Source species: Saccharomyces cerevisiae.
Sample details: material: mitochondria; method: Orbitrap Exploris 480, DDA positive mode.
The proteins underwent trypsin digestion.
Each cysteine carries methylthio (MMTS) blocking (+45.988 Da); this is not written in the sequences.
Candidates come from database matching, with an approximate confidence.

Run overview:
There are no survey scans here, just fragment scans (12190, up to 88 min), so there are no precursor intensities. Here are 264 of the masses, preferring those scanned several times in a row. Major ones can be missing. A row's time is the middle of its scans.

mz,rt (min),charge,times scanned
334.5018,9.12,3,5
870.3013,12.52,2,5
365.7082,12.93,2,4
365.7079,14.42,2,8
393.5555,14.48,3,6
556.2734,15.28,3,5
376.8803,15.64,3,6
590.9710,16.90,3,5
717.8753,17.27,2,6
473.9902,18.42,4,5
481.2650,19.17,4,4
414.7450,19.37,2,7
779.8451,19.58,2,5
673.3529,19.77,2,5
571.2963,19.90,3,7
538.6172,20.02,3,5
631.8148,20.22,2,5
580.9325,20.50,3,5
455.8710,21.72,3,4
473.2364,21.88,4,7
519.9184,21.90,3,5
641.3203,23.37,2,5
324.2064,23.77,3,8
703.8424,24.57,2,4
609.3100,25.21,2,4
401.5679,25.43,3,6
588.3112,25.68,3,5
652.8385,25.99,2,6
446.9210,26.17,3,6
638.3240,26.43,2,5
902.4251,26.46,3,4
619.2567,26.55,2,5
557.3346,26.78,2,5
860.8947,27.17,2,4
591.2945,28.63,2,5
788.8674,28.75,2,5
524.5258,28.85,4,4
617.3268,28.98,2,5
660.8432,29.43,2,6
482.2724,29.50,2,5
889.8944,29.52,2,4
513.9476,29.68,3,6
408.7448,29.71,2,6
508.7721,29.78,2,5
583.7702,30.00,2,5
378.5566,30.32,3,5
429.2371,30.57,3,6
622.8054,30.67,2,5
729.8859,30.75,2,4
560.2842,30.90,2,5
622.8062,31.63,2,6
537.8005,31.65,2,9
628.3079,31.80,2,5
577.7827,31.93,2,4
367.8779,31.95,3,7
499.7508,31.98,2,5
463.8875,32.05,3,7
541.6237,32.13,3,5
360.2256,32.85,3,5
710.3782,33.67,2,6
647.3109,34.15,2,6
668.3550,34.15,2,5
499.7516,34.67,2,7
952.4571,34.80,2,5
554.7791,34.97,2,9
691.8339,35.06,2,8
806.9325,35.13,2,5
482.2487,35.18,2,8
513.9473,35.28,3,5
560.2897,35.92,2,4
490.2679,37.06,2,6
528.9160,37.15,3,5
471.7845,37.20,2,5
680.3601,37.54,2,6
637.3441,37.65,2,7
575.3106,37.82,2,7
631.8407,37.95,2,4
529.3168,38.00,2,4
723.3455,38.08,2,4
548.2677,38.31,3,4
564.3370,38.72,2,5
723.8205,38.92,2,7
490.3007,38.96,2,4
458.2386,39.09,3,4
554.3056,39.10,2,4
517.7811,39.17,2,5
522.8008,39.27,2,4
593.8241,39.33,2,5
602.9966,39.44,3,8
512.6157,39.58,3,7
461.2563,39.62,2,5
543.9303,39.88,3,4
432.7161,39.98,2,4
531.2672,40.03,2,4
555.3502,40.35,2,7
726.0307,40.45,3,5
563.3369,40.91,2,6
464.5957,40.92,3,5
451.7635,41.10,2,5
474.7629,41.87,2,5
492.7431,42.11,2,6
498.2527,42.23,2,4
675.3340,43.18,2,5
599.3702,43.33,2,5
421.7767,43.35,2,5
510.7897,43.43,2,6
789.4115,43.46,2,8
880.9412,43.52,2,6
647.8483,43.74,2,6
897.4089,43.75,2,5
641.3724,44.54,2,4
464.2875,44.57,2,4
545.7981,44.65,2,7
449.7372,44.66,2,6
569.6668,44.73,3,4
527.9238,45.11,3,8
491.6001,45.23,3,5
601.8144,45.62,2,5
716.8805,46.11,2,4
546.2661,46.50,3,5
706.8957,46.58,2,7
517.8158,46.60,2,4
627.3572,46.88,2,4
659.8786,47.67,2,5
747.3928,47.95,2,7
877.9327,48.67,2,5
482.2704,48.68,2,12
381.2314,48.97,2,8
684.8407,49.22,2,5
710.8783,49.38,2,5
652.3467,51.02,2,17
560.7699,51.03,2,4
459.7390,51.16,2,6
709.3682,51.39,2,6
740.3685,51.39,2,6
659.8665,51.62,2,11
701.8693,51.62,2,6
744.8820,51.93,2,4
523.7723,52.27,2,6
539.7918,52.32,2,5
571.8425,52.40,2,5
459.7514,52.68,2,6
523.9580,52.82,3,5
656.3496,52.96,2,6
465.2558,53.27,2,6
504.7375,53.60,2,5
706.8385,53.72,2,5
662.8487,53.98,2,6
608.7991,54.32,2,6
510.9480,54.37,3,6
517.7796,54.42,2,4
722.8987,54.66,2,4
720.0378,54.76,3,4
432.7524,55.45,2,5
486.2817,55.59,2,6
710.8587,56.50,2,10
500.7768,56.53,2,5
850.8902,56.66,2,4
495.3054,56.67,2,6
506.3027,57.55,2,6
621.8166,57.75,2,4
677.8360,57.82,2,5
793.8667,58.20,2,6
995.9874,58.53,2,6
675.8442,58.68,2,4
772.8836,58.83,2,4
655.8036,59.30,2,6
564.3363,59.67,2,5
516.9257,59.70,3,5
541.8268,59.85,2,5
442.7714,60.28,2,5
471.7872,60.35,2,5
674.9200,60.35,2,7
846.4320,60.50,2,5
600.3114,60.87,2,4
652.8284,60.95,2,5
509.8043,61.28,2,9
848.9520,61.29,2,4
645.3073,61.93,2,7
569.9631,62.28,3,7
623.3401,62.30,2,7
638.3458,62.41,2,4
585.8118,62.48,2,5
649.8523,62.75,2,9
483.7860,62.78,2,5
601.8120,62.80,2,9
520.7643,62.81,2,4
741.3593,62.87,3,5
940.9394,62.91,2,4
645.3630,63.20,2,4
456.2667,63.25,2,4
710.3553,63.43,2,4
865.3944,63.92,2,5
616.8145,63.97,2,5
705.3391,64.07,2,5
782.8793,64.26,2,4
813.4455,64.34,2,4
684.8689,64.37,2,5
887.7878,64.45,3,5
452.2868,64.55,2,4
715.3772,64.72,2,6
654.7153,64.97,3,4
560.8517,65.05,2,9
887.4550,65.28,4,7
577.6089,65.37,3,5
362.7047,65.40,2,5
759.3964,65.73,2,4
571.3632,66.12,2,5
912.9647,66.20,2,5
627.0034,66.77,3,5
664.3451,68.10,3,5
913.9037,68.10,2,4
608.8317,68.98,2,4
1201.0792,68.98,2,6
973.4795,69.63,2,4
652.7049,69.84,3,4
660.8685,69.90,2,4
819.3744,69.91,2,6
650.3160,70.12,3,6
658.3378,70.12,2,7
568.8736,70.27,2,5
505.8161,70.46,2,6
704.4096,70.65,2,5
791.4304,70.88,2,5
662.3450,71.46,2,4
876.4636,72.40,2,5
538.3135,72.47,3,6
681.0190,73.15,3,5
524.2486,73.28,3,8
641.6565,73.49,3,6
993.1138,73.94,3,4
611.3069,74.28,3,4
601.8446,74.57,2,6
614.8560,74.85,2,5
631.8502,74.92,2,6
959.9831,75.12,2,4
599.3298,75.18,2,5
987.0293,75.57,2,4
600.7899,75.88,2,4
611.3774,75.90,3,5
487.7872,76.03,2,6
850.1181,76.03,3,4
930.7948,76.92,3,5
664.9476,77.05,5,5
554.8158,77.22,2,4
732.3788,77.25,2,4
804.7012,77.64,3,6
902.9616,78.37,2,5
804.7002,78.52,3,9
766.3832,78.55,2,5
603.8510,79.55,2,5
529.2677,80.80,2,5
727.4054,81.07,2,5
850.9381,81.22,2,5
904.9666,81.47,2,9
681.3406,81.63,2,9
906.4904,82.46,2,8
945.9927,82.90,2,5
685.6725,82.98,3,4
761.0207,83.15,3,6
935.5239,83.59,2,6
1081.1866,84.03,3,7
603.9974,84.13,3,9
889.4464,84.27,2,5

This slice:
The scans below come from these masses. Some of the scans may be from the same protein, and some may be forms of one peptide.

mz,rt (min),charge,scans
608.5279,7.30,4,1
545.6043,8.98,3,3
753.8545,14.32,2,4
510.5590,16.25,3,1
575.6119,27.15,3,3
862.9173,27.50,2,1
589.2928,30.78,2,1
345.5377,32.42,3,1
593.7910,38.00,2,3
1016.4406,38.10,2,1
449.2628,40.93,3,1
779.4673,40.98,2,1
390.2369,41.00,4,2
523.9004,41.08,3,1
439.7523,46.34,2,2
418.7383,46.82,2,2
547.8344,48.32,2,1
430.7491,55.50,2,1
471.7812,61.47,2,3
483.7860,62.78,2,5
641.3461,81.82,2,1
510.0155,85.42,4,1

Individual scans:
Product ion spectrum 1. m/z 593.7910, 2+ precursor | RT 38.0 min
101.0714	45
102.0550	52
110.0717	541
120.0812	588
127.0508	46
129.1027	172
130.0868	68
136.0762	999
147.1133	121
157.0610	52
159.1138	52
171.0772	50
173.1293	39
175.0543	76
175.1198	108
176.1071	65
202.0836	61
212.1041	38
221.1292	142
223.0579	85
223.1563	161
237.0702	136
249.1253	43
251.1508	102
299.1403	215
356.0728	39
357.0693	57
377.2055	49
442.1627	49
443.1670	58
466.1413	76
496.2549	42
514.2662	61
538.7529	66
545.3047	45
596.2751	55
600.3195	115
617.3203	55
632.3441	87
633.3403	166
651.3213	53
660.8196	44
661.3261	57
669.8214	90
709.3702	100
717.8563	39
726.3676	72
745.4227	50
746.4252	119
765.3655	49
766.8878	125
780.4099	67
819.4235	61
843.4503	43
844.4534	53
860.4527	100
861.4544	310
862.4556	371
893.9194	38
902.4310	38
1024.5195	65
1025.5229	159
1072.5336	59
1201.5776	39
Match: YYDLSIQER [almost certain, 99%]
From: Isocitrate dehydrogenase [NADP] (IDP3, P53982)
Annotated peaks: imm Q 101.0714, imm E 102.0550, imm Y 136.0762, y1 175.1198, a2 299.1403, b3 442.1627, y4 545.3047, y5 632.3441, y6 745.4227, y7 860.4527

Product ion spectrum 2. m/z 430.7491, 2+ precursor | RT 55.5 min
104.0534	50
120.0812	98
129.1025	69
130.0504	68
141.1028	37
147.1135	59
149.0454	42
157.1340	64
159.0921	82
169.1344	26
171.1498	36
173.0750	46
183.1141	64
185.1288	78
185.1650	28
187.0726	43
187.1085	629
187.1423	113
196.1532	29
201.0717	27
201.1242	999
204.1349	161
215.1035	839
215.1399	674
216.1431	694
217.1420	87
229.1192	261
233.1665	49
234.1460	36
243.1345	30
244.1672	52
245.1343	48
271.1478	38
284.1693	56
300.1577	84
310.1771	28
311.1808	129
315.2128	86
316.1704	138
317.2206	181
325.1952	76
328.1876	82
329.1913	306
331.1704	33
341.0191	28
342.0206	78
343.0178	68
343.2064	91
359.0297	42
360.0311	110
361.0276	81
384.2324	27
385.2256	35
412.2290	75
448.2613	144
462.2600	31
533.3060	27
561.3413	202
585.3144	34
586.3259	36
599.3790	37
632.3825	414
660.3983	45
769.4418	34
Match: DLALMLGK [almost certain, 99%]
From: Isocitrate dehydrogenase [NADP] (IDP3, P53982)
Annotated peaks: imm M 104.0534, y1-H2O 129.1025, y1 147.1135, y2-NH3 187.1085, a2 201.1242, y2 204.1349, b2 229.1192, b3 300.1577, internal ALM 316.1704, y3 317.2206, y4 448.2613, y5 561.3413, y6 632.3825

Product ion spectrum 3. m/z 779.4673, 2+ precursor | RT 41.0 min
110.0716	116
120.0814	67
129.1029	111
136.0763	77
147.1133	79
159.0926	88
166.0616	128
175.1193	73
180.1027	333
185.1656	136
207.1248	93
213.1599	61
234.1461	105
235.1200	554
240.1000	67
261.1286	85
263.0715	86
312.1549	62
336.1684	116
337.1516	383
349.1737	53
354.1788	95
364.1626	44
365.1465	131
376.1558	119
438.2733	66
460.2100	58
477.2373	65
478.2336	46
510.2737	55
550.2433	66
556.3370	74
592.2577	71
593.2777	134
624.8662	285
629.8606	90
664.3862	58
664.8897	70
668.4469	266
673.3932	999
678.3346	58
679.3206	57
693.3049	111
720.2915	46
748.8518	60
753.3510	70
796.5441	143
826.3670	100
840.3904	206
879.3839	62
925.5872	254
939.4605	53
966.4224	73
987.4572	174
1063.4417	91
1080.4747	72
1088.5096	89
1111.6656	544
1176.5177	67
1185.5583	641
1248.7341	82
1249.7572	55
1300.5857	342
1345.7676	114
Match: LVPHWEKPIIIGR [almost certain, 99%]
From: Isocitrate dehydrogenase [NADP] (IDP3, P53982)
Annotated peaks: imm H 110.0716, imm W 159.0926, y1 175.1193, a2 185.1656, b2 213.1599, internal PHWE 550.2433, y9^2+ 556.3370, y10^2+ 624.8662, y11-H2O^2+ 664.3862, y11-H2O^2+ isotope 664.8897, y6 668.4469, y11^2+ 673.3932, internal PHWEK 678.3346, y7 796.5441, y8 925.5872, y9 1111.6656, y10 1248.7341, y11 1345.7676

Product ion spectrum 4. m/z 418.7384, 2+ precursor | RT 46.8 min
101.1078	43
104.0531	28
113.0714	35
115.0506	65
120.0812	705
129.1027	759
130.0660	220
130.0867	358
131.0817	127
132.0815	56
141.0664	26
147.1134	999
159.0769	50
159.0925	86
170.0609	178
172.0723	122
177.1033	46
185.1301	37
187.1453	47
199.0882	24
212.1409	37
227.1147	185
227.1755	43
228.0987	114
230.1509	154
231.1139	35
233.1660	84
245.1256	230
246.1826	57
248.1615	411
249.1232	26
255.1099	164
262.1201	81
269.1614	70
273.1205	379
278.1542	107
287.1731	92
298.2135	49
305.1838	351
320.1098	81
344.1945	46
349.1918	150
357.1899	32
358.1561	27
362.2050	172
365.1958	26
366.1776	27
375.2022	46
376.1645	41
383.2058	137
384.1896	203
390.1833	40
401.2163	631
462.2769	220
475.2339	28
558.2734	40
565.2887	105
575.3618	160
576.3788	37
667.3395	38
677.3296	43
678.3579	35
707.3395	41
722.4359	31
Match: GGFIIAMK [almost certain, 99%]
From: Isocitrate dehydrogenase [NADP] (IDP3, P53982)
Annotated peaks: imm K 101.1078, imm M 104.0531, b2 115.0506, imm F 120.0812, y1-H2O 129.1027, y1-NH3 130.0867, y1 147.1134, b3 262.1201, y2 278.1542, internal IIA 298.2135, y3 349.1918, b4-H2O 357.1899, b4 375.2022, y4 462.2769, y5 575.3618, y6 722.4359

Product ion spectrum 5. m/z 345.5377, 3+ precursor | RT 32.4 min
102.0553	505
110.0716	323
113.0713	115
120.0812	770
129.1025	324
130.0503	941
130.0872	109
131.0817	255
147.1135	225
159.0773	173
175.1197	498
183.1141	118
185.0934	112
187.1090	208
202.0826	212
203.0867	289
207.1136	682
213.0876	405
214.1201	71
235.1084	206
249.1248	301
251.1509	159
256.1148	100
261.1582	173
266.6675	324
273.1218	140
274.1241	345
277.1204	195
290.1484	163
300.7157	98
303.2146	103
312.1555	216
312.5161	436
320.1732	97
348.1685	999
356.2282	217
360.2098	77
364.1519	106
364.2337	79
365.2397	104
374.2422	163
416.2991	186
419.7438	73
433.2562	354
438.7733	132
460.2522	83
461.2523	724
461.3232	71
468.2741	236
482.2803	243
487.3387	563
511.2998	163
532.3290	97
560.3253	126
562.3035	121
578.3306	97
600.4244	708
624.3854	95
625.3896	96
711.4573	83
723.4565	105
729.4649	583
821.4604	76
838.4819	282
Match: ASFELALKR [almost certain, 99%]
From: Isocitrate dehydrogenase [NADP] (IDP3, P53982)
Annotated peaks: imm E 102.0553, imm F 120.0812, a2 131.0817, b2 159.0773, y1 175.1197, y5^2+ 300.7157, y2 303.2146, y6-H2O^2+ 356.2282, internal SFE 364.1519, y6^2+ 365.2397, y3 416.2991, y7^2+ 438.7733, y8^2+ 482.2803, y4 487.3387, y5 600.4244, y6-H2O 711.4573, y6 729.4649

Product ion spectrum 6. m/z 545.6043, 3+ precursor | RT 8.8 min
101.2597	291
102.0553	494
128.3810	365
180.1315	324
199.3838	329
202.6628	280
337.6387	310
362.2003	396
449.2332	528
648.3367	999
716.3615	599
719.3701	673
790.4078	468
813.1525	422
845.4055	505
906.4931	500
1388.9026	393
Match: KNDSVTAEAAAQSGASK [highly likely, 90%]
From: Endoplasmic reticulum transmembrane protein 3 (YET3, Q07451)
Annotated peaks: imm E 102.0553, y4 362.2003, y5 449.2332, y7 648.3367, b7 716.3615, y8 719.3701, y9 790.4078, b8 845.4055

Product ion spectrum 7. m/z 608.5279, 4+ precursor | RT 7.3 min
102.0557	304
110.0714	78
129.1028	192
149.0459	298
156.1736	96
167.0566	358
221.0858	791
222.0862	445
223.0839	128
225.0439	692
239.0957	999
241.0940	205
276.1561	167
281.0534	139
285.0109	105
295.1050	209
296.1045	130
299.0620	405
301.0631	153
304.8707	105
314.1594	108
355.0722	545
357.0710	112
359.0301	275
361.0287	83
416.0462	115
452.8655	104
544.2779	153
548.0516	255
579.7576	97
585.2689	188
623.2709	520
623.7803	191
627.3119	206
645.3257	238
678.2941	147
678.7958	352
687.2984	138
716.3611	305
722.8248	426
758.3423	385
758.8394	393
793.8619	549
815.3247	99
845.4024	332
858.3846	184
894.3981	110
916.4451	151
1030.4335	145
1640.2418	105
Match: KNDSVTAEAAAQSGASKDDHGDEK [almost certain, 99%]
From: Endoplasmic reticulum transmembrane protein 3 (YET3, Q07451)
Annotated peaks: imm E 102.0557, imm H 110.0714, y1-H2O 129.1028, y2 276.1561, b6-H2O^2+ 314.1594, b5 544.2779, y11^2+ 579.7576, y5 585.2689, y12^2+ 623.2709, b6-H2O 627.3119, b6 645.3257, y13-H2O^2+ 678.2941, y13-NH3^2+ 678.7958, y13^2+ 687.2984, b7 716.3611, y14^2+ 722.8248, y15^2+ 758.3423, y15^2+ isotope 758.8394, y16^2+ 793.8619, y7 815.3247, b8 845.4024, y17^2+ 858.3846, b9 916.4451

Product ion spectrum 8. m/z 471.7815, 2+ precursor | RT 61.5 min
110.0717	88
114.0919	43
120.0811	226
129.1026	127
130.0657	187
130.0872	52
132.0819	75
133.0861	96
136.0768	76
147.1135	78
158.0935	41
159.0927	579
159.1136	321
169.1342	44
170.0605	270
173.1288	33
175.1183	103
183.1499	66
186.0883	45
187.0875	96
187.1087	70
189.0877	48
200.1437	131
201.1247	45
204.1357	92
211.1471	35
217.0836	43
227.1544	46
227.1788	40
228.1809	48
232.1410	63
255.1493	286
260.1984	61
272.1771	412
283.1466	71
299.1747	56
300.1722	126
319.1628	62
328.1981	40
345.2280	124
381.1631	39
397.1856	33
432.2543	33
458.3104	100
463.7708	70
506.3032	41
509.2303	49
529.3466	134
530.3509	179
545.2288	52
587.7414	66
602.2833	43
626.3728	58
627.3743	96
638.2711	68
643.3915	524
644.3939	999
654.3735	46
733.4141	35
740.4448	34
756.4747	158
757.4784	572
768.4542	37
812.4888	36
Match: WLNALLGR [almost certain, 99%]
From: Nucleus-vacuole junction protein 2 (NVJ2, Q06833)
Annotated peaks: y1-NH3 158.0935, imm W 159.0927, y1 175.1183, y2 232.1410, a2 272.1771, internal LNA 299.1747, b2 300.1722, y3-NH3 328.1981, y3 345.2280, b3-NH3 397.1856, y4 458.3104, y5 529.3466, y6 643.3915, y7 756.4747

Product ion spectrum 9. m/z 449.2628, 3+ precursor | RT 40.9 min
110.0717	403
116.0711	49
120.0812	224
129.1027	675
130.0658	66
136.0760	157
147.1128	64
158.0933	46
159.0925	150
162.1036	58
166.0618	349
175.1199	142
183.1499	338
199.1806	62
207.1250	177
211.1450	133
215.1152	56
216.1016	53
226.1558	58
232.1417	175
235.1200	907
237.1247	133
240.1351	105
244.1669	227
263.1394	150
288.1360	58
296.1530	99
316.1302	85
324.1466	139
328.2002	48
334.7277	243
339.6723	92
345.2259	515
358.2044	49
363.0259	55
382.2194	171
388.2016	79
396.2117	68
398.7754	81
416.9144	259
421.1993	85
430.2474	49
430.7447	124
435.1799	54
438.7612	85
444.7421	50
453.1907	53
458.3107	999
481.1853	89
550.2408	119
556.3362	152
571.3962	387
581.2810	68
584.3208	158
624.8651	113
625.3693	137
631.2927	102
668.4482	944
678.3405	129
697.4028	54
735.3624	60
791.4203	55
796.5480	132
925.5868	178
Relative to scan 3, the neutral mass is about 212.15 Da lighter. Shared peaks include that scan's y1, y6, y7, y8, y9^2+ and y10^2+.
Match: PHWEKPIIIGR [almost certain, 99%]
From: Isocitrate dehydrogenase [NADP] (IDP3, P53982)
Annotated peaks: imm H 110.0717, y1-NH3 158.0933, imm W 159.0925, y1 175.1199, internal PI-CO 183.1499, a2 207.1250, internal PI 211.1450, y2-NH3 215.1152, internal KP 226.1558, y2 232.1417, b2 235.1200, internal WE-CO 288.1360, internal HW-CO 296.1530, internal WE 316.1302, internal HW 324.1466, y3-NH3 328.2002, y6^2+ 334.7277, b5^2+ 339.6723, y3 345.2259, b6^2+ 388.2016, y7^2+ 398.7754, y10^3+ 416.9144, b3 421.1993, internal HWE-H2O 435.1799, b7^2+ 444.7421, internal HWE 453.1907, y4 458.3107, b4 550.2408, y9^2+ 556.3362, y5 571.3962, y10^2+ 624.8651, y10^2+ isotope 625.3693, y6 668.4482, b5 678.3405, y7 796.5480, y8 925.5868

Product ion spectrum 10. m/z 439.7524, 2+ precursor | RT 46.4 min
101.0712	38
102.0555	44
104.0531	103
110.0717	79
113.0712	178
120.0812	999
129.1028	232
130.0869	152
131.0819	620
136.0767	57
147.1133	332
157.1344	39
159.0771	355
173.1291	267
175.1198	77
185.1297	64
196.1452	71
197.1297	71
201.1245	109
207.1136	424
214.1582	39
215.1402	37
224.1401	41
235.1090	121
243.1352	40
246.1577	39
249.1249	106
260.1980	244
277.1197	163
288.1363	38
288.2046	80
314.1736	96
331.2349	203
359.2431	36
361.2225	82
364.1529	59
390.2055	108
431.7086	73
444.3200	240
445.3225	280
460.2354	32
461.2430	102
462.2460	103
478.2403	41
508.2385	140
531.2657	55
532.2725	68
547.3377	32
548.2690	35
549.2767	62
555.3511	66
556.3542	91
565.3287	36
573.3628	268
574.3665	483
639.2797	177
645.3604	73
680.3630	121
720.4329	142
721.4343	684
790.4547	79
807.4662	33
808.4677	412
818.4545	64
Relative to scan 5, the neutral mass is about 156.10 Da lighter. Recurring here: scan 5's b2. Shifted by that mass: that scan's y2 to 147.1133 (y1 here), y3 to 260.1980 (y2 here), y4 to 331.2349 (y3 here), y5 to 444.3200 (y4 here), y6 to 573.3628 (y5 here).
Match: ASFELALK [almost certain, 99%]
From: Isocitrate dehydrogenase [NADP] (IDP3, P53982)
Annotated peaks: imm E 102.0555, imm F 120.0812, y1-H2O 129.1028, y1-NH3 130.0869, a2 131.0819, y1 147.1133, b2 159.0771, y2 260.1980, b3-H2O 288.1363, internal ELA 314.1736, y3 331.2349, internal SFE 364.1529, internal FEL 390.2055, y4 444.3200, internal FELA 461.2430, b5 548.2690, y5-H2O 555.3511, y5 573.3628, y6 720.4329, y7 807.4662

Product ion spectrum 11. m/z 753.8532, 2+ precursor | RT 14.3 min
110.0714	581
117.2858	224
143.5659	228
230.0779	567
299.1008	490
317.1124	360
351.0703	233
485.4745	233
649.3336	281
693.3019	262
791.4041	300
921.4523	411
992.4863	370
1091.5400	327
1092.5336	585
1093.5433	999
Match: NDSVTAEAAAQSGASK [about even, 60%]
From: Endoplasmic reticulum transmembrane protein 3 (YET3, Q07451), if the peptide is right
Annotated peaks: b2 230.0779, b3-H2O 299.1008, b3 317.1124, y12 1091.5400

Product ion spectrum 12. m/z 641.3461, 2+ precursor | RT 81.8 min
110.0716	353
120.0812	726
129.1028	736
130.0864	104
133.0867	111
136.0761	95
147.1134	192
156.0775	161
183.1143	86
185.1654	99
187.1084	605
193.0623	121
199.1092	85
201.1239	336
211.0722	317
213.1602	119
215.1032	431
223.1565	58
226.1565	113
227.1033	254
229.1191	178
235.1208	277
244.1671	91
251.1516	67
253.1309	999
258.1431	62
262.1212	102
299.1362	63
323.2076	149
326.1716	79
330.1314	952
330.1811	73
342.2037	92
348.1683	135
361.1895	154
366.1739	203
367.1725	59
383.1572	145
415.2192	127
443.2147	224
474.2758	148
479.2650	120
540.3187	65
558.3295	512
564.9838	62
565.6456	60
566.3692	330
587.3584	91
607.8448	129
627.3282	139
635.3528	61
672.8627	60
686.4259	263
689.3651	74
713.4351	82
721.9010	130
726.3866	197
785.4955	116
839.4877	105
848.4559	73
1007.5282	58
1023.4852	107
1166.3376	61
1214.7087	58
Match: DVDIIVFNIPH [almost certain, 99%]
From: Glycerol-3-phosphate dehydrogenase [NAD(+)] 1 (GPD1, Q00055)
Annotated peaks: imm H 110.0716, imm F 120.0812, y1 156.0775, a2 187.1084, b2 215.1032, y2-H2O 235.1208, y2 253.1309, b3 330.1314, internal DII 342.2037, internal VFN 361.1895, a4 415.2192, b4 443.2147, internal IVFN 474.2758, y5 627.3282, y7 839.4877

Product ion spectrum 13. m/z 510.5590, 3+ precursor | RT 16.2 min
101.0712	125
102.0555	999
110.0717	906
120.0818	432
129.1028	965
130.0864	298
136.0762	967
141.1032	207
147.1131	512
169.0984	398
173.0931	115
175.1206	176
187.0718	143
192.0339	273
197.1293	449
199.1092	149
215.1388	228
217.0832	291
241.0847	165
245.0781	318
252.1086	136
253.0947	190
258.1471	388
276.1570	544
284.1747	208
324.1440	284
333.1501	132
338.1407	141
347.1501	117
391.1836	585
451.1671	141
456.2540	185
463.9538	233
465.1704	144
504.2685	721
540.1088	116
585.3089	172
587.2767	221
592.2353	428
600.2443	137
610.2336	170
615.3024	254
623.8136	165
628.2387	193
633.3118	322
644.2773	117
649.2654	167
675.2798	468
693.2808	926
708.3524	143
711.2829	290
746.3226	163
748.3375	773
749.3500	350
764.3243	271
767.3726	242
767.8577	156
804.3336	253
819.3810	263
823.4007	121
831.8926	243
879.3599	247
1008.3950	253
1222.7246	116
Match: ELDHDTADEIDEK [almost certain, 99%]
From: Nucleus-vacuole junction protein 2 (NVJ2, Q06833)
Annotated peaks: a1 102.0555, imm H 110.0717, y1-H2O 129.1028, y1-NH3 130.0864, y1 147.1131, internal TA 173.0931, internal AD 187.0718, a2 215.1388, internal DT 217.0832, internal DE 245.0781, internal DH 253.0947, y2-H2O 258.1471, y2 276.1570, b6-H2O^2+ 347.1501, y3 391.1836, y4 504.2685, b5-H2O 592.2353, y5-H2O 615.3024, y5 633.3118, y11^2+ 644.2773, b6-H2O 693.2808, y6 748.3375, b7-H2O 764.3243, y7 819.3810, b8-H2O 879.3599, b9-H2O 1008.3950

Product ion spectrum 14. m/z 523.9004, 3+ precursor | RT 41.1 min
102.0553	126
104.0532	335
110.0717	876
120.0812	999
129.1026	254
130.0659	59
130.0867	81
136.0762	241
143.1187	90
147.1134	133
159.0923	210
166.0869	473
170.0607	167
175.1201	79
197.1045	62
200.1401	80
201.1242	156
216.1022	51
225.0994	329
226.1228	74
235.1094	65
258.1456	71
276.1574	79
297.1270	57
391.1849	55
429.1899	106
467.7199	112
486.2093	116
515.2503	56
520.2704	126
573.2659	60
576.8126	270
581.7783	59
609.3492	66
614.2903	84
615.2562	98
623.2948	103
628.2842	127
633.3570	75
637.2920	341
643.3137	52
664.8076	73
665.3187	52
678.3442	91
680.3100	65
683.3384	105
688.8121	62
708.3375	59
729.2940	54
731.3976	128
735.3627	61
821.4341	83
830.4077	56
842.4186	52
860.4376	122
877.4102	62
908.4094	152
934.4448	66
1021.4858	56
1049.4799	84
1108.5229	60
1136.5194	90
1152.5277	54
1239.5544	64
Match: HSGFGENYRPQMF [almost certain, 99%]
From: Elongation factor Tu, mitochondrial (TUF1, P02992)
Annotated peaks: imm E 102.0553, imm M 104.0532, imm H 110.0717, imm F 120.0812, imm Y 136.0762, y1 166.0869, a2 197.1045, b2 225.0994, y2 297.1270, b4 429.1899, b5 486.2093, b10^2+ 573.2659, b6 615.2562, b11-H2O^2+ 628.2842, b11^2+ 637.2920, y5 678.3442, b7 729.2940

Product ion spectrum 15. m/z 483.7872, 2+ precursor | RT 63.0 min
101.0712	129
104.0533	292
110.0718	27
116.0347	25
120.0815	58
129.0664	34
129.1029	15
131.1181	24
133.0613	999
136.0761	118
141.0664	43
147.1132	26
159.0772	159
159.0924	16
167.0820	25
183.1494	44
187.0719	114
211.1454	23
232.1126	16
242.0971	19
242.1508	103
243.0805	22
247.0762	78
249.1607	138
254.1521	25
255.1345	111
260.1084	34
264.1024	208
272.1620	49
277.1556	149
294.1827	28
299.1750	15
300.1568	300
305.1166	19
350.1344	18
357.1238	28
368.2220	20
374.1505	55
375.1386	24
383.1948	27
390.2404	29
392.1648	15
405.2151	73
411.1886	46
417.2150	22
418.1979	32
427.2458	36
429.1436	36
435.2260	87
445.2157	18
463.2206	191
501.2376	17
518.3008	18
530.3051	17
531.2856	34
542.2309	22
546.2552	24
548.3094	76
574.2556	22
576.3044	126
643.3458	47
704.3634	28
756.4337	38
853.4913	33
Match: LPLFFTTK [highly likely, 90%]
From: Isocitrate dehydrogenase [NADP] (IDP3, P53982)
Annotated peaks: imm F 120.0815, y1-H2O 129.1029, y1 147.1132, a2 183.1494, b2 211.1454, y7^2+ 427.2458, y5 643.3458, y6 756.4337, y7 853.4913

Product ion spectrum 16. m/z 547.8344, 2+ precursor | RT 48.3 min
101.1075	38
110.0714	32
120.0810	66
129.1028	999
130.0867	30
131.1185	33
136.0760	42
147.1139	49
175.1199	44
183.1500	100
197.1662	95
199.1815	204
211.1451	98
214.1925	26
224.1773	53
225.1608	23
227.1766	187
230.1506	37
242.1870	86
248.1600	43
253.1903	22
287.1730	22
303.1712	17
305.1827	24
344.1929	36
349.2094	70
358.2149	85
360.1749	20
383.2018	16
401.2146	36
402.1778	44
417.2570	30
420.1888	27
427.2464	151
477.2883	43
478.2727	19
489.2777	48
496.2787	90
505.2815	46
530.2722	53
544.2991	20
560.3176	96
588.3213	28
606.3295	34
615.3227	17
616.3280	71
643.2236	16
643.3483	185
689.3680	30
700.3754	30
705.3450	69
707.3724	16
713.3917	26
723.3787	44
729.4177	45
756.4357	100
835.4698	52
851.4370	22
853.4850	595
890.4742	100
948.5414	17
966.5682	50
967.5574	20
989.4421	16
Against scan 15, this peptide measures about 128.09 Da heavier. Shared peaks include scan 15's y1, y5, y6, y7 and y7^2+.
Match: KLPLFFTTK [almost certain, 99%]
From: Isocitrate dehydrogenase [NADP] (IDP3, P53982)
Annotated peaks: a1 101.1075, imm F 120.0810, y1-H2O 129.1028, y1-NH3 130.0867, y1 147.1139, a2 214.1925, b2-H2O 224.1773, b2-NH3 225.1608, y2-H2O 230.1506, b2 242.1870, y2 248.1600, y3 349.2094, internal PLF 358.2149, y7^2+ 427.2464, y4-H2O 478.2727, y4 496.2787, internal PLFF 505.2815, internal PLFFT 606.3295, y5 643.3483, y6 756.4357, y7-H2O 835.4698, y7 853.4850, y8 966.5682

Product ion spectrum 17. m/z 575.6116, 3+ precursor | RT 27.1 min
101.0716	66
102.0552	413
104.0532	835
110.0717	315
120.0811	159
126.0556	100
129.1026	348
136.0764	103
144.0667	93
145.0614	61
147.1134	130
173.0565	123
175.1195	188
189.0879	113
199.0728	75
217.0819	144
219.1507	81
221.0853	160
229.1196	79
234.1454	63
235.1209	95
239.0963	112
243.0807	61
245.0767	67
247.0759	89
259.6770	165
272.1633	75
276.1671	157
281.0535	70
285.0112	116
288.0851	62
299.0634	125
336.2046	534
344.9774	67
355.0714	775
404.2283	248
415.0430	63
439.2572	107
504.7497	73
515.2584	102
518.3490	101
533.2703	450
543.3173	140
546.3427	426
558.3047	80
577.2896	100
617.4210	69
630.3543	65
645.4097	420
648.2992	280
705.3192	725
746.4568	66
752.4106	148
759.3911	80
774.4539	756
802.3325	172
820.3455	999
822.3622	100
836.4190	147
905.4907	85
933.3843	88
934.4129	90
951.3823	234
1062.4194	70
Match: VVHPIVEMDGDEQTR [almost certain, 99%]
From: Isocitrate dehydrogenase [NADP] (IDP3, P53982)
Annotated peaks: imm Q 101.0716, imm E 102.0552, imm M 104.0532, imm H 110.0717, internal DG-CO 145.0614, internal DG 173.0565, y1 175.1195, internal DE-CO 217.0819, internal VE 229.1196, internal HP 235.1209, internal DE 245.0767, internal MD 247.0759, y2 276.1671, internal DGD 288.0851, b3 336.2046, y3 404.2283, internal PIVE 439.2572, y4-H2O 515.2584, a5 518.3490, y4 533.2703, b5 546.3427, b6 645.4097, y5 648.2992, y6 705.3192, a7 746.4568, b7 774.4539, y7-H2O 802.3325, y7 820.3455, b8 905.4907, y8-H2O 933.3843, y8 951.3823, y9-H2O 1062.4194

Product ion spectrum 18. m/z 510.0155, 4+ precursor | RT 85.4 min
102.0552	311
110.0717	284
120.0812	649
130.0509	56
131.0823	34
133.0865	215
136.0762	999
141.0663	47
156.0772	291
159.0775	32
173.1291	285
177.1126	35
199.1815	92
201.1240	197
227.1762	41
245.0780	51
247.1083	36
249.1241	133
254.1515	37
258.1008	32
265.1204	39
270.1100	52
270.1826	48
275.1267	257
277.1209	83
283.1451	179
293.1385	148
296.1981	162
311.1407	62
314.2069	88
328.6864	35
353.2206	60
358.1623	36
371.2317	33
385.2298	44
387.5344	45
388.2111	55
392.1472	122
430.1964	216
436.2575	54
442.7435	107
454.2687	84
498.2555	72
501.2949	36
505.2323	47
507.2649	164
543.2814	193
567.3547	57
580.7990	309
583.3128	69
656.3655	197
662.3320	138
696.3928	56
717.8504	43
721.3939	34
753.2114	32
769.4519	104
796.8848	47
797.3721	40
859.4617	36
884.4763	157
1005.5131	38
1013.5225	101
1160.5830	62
Match: TVISPDPNLSIDEVAVPDR [about even, 60%]
From: DNA-directed RNA polymerase III subunit RPC1 (RPO31, P04051), if the peptide is right
Annotated peaks: imm E 102.0552, a2 173.1291, b2 201.1240, b3-H2O 296.1981, b3 314.2069, y6^2+ 328.6864, y9-H2O^2+ 498.2555, y9^2+ 507.2649, y6 656.3655, y9 1013.5225

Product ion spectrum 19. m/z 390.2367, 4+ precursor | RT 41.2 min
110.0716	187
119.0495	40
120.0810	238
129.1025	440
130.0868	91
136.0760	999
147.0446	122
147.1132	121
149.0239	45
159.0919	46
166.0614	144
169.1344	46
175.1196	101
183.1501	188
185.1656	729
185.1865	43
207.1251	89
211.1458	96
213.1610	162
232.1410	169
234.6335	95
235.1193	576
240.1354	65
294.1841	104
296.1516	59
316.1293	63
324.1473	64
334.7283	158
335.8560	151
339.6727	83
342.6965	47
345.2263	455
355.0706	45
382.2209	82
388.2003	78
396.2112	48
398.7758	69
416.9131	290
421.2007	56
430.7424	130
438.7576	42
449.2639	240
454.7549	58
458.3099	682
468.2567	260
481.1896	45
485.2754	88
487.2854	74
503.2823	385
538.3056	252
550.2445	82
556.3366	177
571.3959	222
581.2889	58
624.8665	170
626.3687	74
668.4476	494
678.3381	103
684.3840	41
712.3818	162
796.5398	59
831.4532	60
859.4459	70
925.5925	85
Same neutral mass as scan 3, in a different charge state and at about the same time. Shared peaks include scan 3's b2, y1, y6, y7, y8, y9^2+ and y10^2+.
Match: LVPHWEKPIIIGR [almost certain, 99%]
From: Isocitrate dehydrogenase [NADP] (IDP3, P53982)
Annotated peaks: imm H 110.0716, imm W 159.0919, y1 175.1196, internal PI-CO 183.1501, a2 185.1656, internal PH-CO 207.1251, internal PI 211.1458, b2 213.1610, y2 232.1410, internal PH 235.1193, internal HW-CO 296.1516, internal WE 316.1293, internal HW 324.1473, y6^2+ 334.7283, y3 345.2263, y7^2+ 398.7758, y10^3+ 416.9131, internal PHW 421.2007, y11^3+ 449.2639, y4 458.3099, b8-H2O^2+ 485.2754, internal PHWE 550.2445, y9^2+ 556.3366, y5 571.3959, internal HWEK 581.2889, y10^2+ 624.8665, y6 668.4476, internal PHWEK 678.3381, y7 796.5398, y8 925.5925

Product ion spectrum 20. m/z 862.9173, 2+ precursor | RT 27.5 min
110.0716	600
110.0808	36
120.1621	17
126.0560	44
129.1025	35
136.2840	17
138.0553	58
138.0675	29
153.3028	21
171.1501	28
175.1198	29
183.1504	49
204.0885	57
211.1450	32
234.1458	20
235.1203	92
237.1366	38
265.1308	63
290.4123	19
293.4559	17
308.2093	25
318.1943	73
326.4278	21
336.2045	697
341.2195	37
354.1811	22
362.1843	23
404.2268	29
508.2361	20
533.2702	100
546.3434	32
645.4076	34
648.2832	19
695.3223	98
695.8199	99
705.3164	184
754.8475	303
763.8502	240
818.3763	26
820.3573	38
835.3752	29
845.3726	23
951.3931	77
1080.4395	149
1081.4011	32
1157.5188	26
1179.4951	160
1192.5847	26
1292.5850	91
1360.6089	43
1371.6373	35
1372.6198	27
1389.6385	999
The same neutral mass as scan 17, in a different charge state and at about the same time. The peaks in common include scan 17's b5, b6, y1, y3, y4, y6, y7 and y8.
Match: VVHPIVEMDGDEQTR [almost certain, 99%]
From: Isocitrate dehydrogenase [NADP] (IDP3, P53982)
Annotated peaks: imm H 110.0716, a2 171.1501, y1 175.1198, internal PI-CO 183.1504, internal PI 211.1450, internal HP 235.1203, internal VH 237.1366, a3 308.2093, b3-H2O 318.1943, b3 336.2045, y3 404.2268, y4 533.2702, b5 546.3434, b6 645.4076, y12^2+ 695.3223, y12^2+ isotope 695.8199, y6 705.3164, y13-H2O^2+ 754.8475, y13^2+ 763.8502, y7 820.3573, y8 951.3931, y9 1080.4395, y10 1179.4951, b11 1192.5847, y11 1292.5850, y12-H2O 1371.6373, y12-NH3 1372.6198, y12 1389.6385

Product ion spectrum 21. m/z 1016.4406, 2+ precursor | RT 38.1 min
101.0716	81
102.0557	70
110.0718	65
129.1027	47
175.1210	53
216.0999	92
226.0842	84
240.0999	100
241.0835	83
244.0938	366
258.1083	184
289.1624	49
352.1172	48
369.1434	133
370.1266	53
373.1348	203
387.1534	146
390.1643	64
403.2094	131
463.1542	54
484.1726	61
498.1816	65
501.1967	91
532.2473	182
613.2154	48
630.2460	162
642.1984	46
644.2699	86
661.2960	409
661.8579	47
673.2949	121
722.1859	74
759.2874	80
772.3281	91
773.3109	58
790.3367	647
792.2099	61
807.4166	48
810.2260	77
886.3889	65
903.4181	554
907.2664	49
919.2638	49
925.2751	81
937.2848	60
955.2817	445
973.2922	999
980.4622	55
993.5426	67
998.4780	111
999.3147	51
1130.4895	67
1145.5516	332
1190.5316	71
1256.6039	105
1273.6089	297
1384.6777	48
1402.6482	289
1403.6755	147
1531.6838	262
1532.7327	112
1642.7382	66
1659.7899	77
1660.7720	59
Match: NEEQEEQELLEEENNR [almost certain, 99%]
From: Uncharacterized transporter YBR287W (YBR287W, P38355)
Annotated peaks: imm Q 101.0716, imm E 102.0557, y1 175.1210, a2 216.0999, b2-H2O 226.0842, internal EQ-H2O 240.0999, b2 244.0938, internal EQ 258.1083, y2 289.1624, internal EEQ-H2O 369.1434, b3 373.1348, internal EEQ 387.1534, y3 403.2094, b4-NH3 484.1726, b4 501.1967, y4 532.2473, b5-NH3 613.2154, b5 630.2460, y5-NH3 644.2699, y5 661.2960, b6 759.2874, y6-H2O 772.3281, y6-NH3 773.3109, y6 790.3367, y7-NH3 886.3889, y7 903.4181, y8-H2O 998.4780, y9 1145.5516, y10-NH3 1256.6039, y10 1273.6089, y11 1402.6482, y12 1531.6838, y13-NH3 1642.7382

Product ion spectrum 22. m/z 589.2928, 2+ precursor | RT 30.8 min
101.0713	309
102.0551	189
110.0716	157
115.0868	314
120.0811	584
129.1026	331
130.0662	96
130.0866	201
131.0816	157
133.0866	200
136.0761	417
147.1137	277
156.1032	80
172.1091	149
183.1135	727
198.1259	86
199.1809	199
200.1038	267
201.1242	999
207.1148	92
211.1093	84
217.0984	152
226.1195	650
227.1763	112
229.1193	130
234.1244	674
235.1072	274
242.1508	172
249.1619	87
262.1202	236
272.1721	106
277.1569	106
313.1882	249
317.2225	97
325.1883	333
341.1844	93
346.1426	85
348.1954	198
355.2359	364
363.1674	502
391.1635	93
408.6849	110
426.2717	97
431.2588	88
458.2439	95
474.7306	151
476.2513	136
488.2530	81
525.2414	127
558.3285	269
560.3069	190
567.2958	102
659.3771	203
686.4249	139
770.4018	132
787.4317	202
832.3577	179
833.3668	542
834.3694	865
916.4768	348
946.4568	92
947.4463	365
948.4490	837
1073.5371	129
Match: NFEQVENAVK [highly likely, 90%]
From: Peroxisomal 2,4-dienoyl-CoA reductase SPS19 [(3E)-enoyl-CoA-producing] (SPS19, P32573)
Annotated peaks: imm Q 101.0713, imm E 102.0551, imm F 120.0811, y1-H2O 129.1026, y1-NH3 130.0866, y1 147.1137, a2 234.1244, b2 262.1202, y3 317.2225, a3 363.1674, b3 391.1635, y4 431.2588, y5 560.3069, y6 659.3771, y7-NH3 770.4018, y7 787.4317, y8 916.4768

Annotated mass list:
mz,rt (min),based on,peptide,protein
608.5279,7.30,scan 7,KNDSVTAEAAAQSGASKDDHGDEK,YET3
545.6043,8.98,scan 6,KNDSVTAEAAAQSGASK,YET3
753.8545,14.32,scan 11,NDSVTAEAAAQSGASK (uncertain),"YET3, if the peptide is right"
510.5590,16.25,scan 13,ELDHDTADEIDEK,NVJ2
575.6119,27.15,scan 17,VVHPIVEMDGDEQTR,IDP3
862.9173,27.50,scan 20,VVHPIVEMDGDEQTR,IDP3
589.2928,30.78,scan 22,NFEQVENAVK,SPS19
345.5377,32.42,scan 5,ASFELALKR,IDP3
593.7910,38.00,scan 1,YYDLSIQER,IDP3
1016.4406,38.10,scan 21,NEEQEEQELLEEENNR,YBR287W
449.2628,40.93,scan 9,PHWEKPIIIGR,IDP3
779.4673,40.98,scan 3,LVPHWEKPIIIGR,IDP3
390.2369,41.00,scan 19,LVPHWEKPIIIGR,IDP3
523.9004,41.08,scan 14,HSGFGENYRPQMF,TUF1
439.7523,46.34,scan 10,ASFELALK,IDP3
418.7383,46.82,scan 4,GGFIIAMK,IDP3
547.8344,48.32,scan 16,KLPLFFTTK,IDP3
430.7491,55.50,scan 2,DLALMLGK,IDP3
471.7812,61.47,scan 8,WLNALLGR,NVJ2
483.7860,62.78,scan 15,LPLFFTTK,IDP3
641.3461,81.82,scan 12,DVDIIVFNIPH,GPD1
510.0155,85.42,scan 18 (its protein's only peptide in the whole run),TVISPDPNLSIDEVAVPDR (uncertain),"RPO31, if the peptide is right (rests on one peptide)"

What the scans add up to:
- Scans 1, 2, 3, 4, 5, 9, 10, 15, 16, 17, 19 and 20: 10 peptides of Isocitrate dehydrogenase [NADP] (IDP3, P53982). These scans cover residues 6-20, 41-49, 120-132, 195-212, 263-270 and 376-383 of its 420 residues.
- Scans 6 and 7: 2 peptides of Endoplasmic reticulum transmembrane protein 3 (YET3, Q07451). These scans cover residues 150-173 of its 203 residues. Scan 11 may belong here too.
- Scans 8 and 13: 2 peptides of Nucleus-vacuole junction protein 2 (NVJ2, Q06833). These scans cover residues 43-55 and 310-317 of its 770 residues.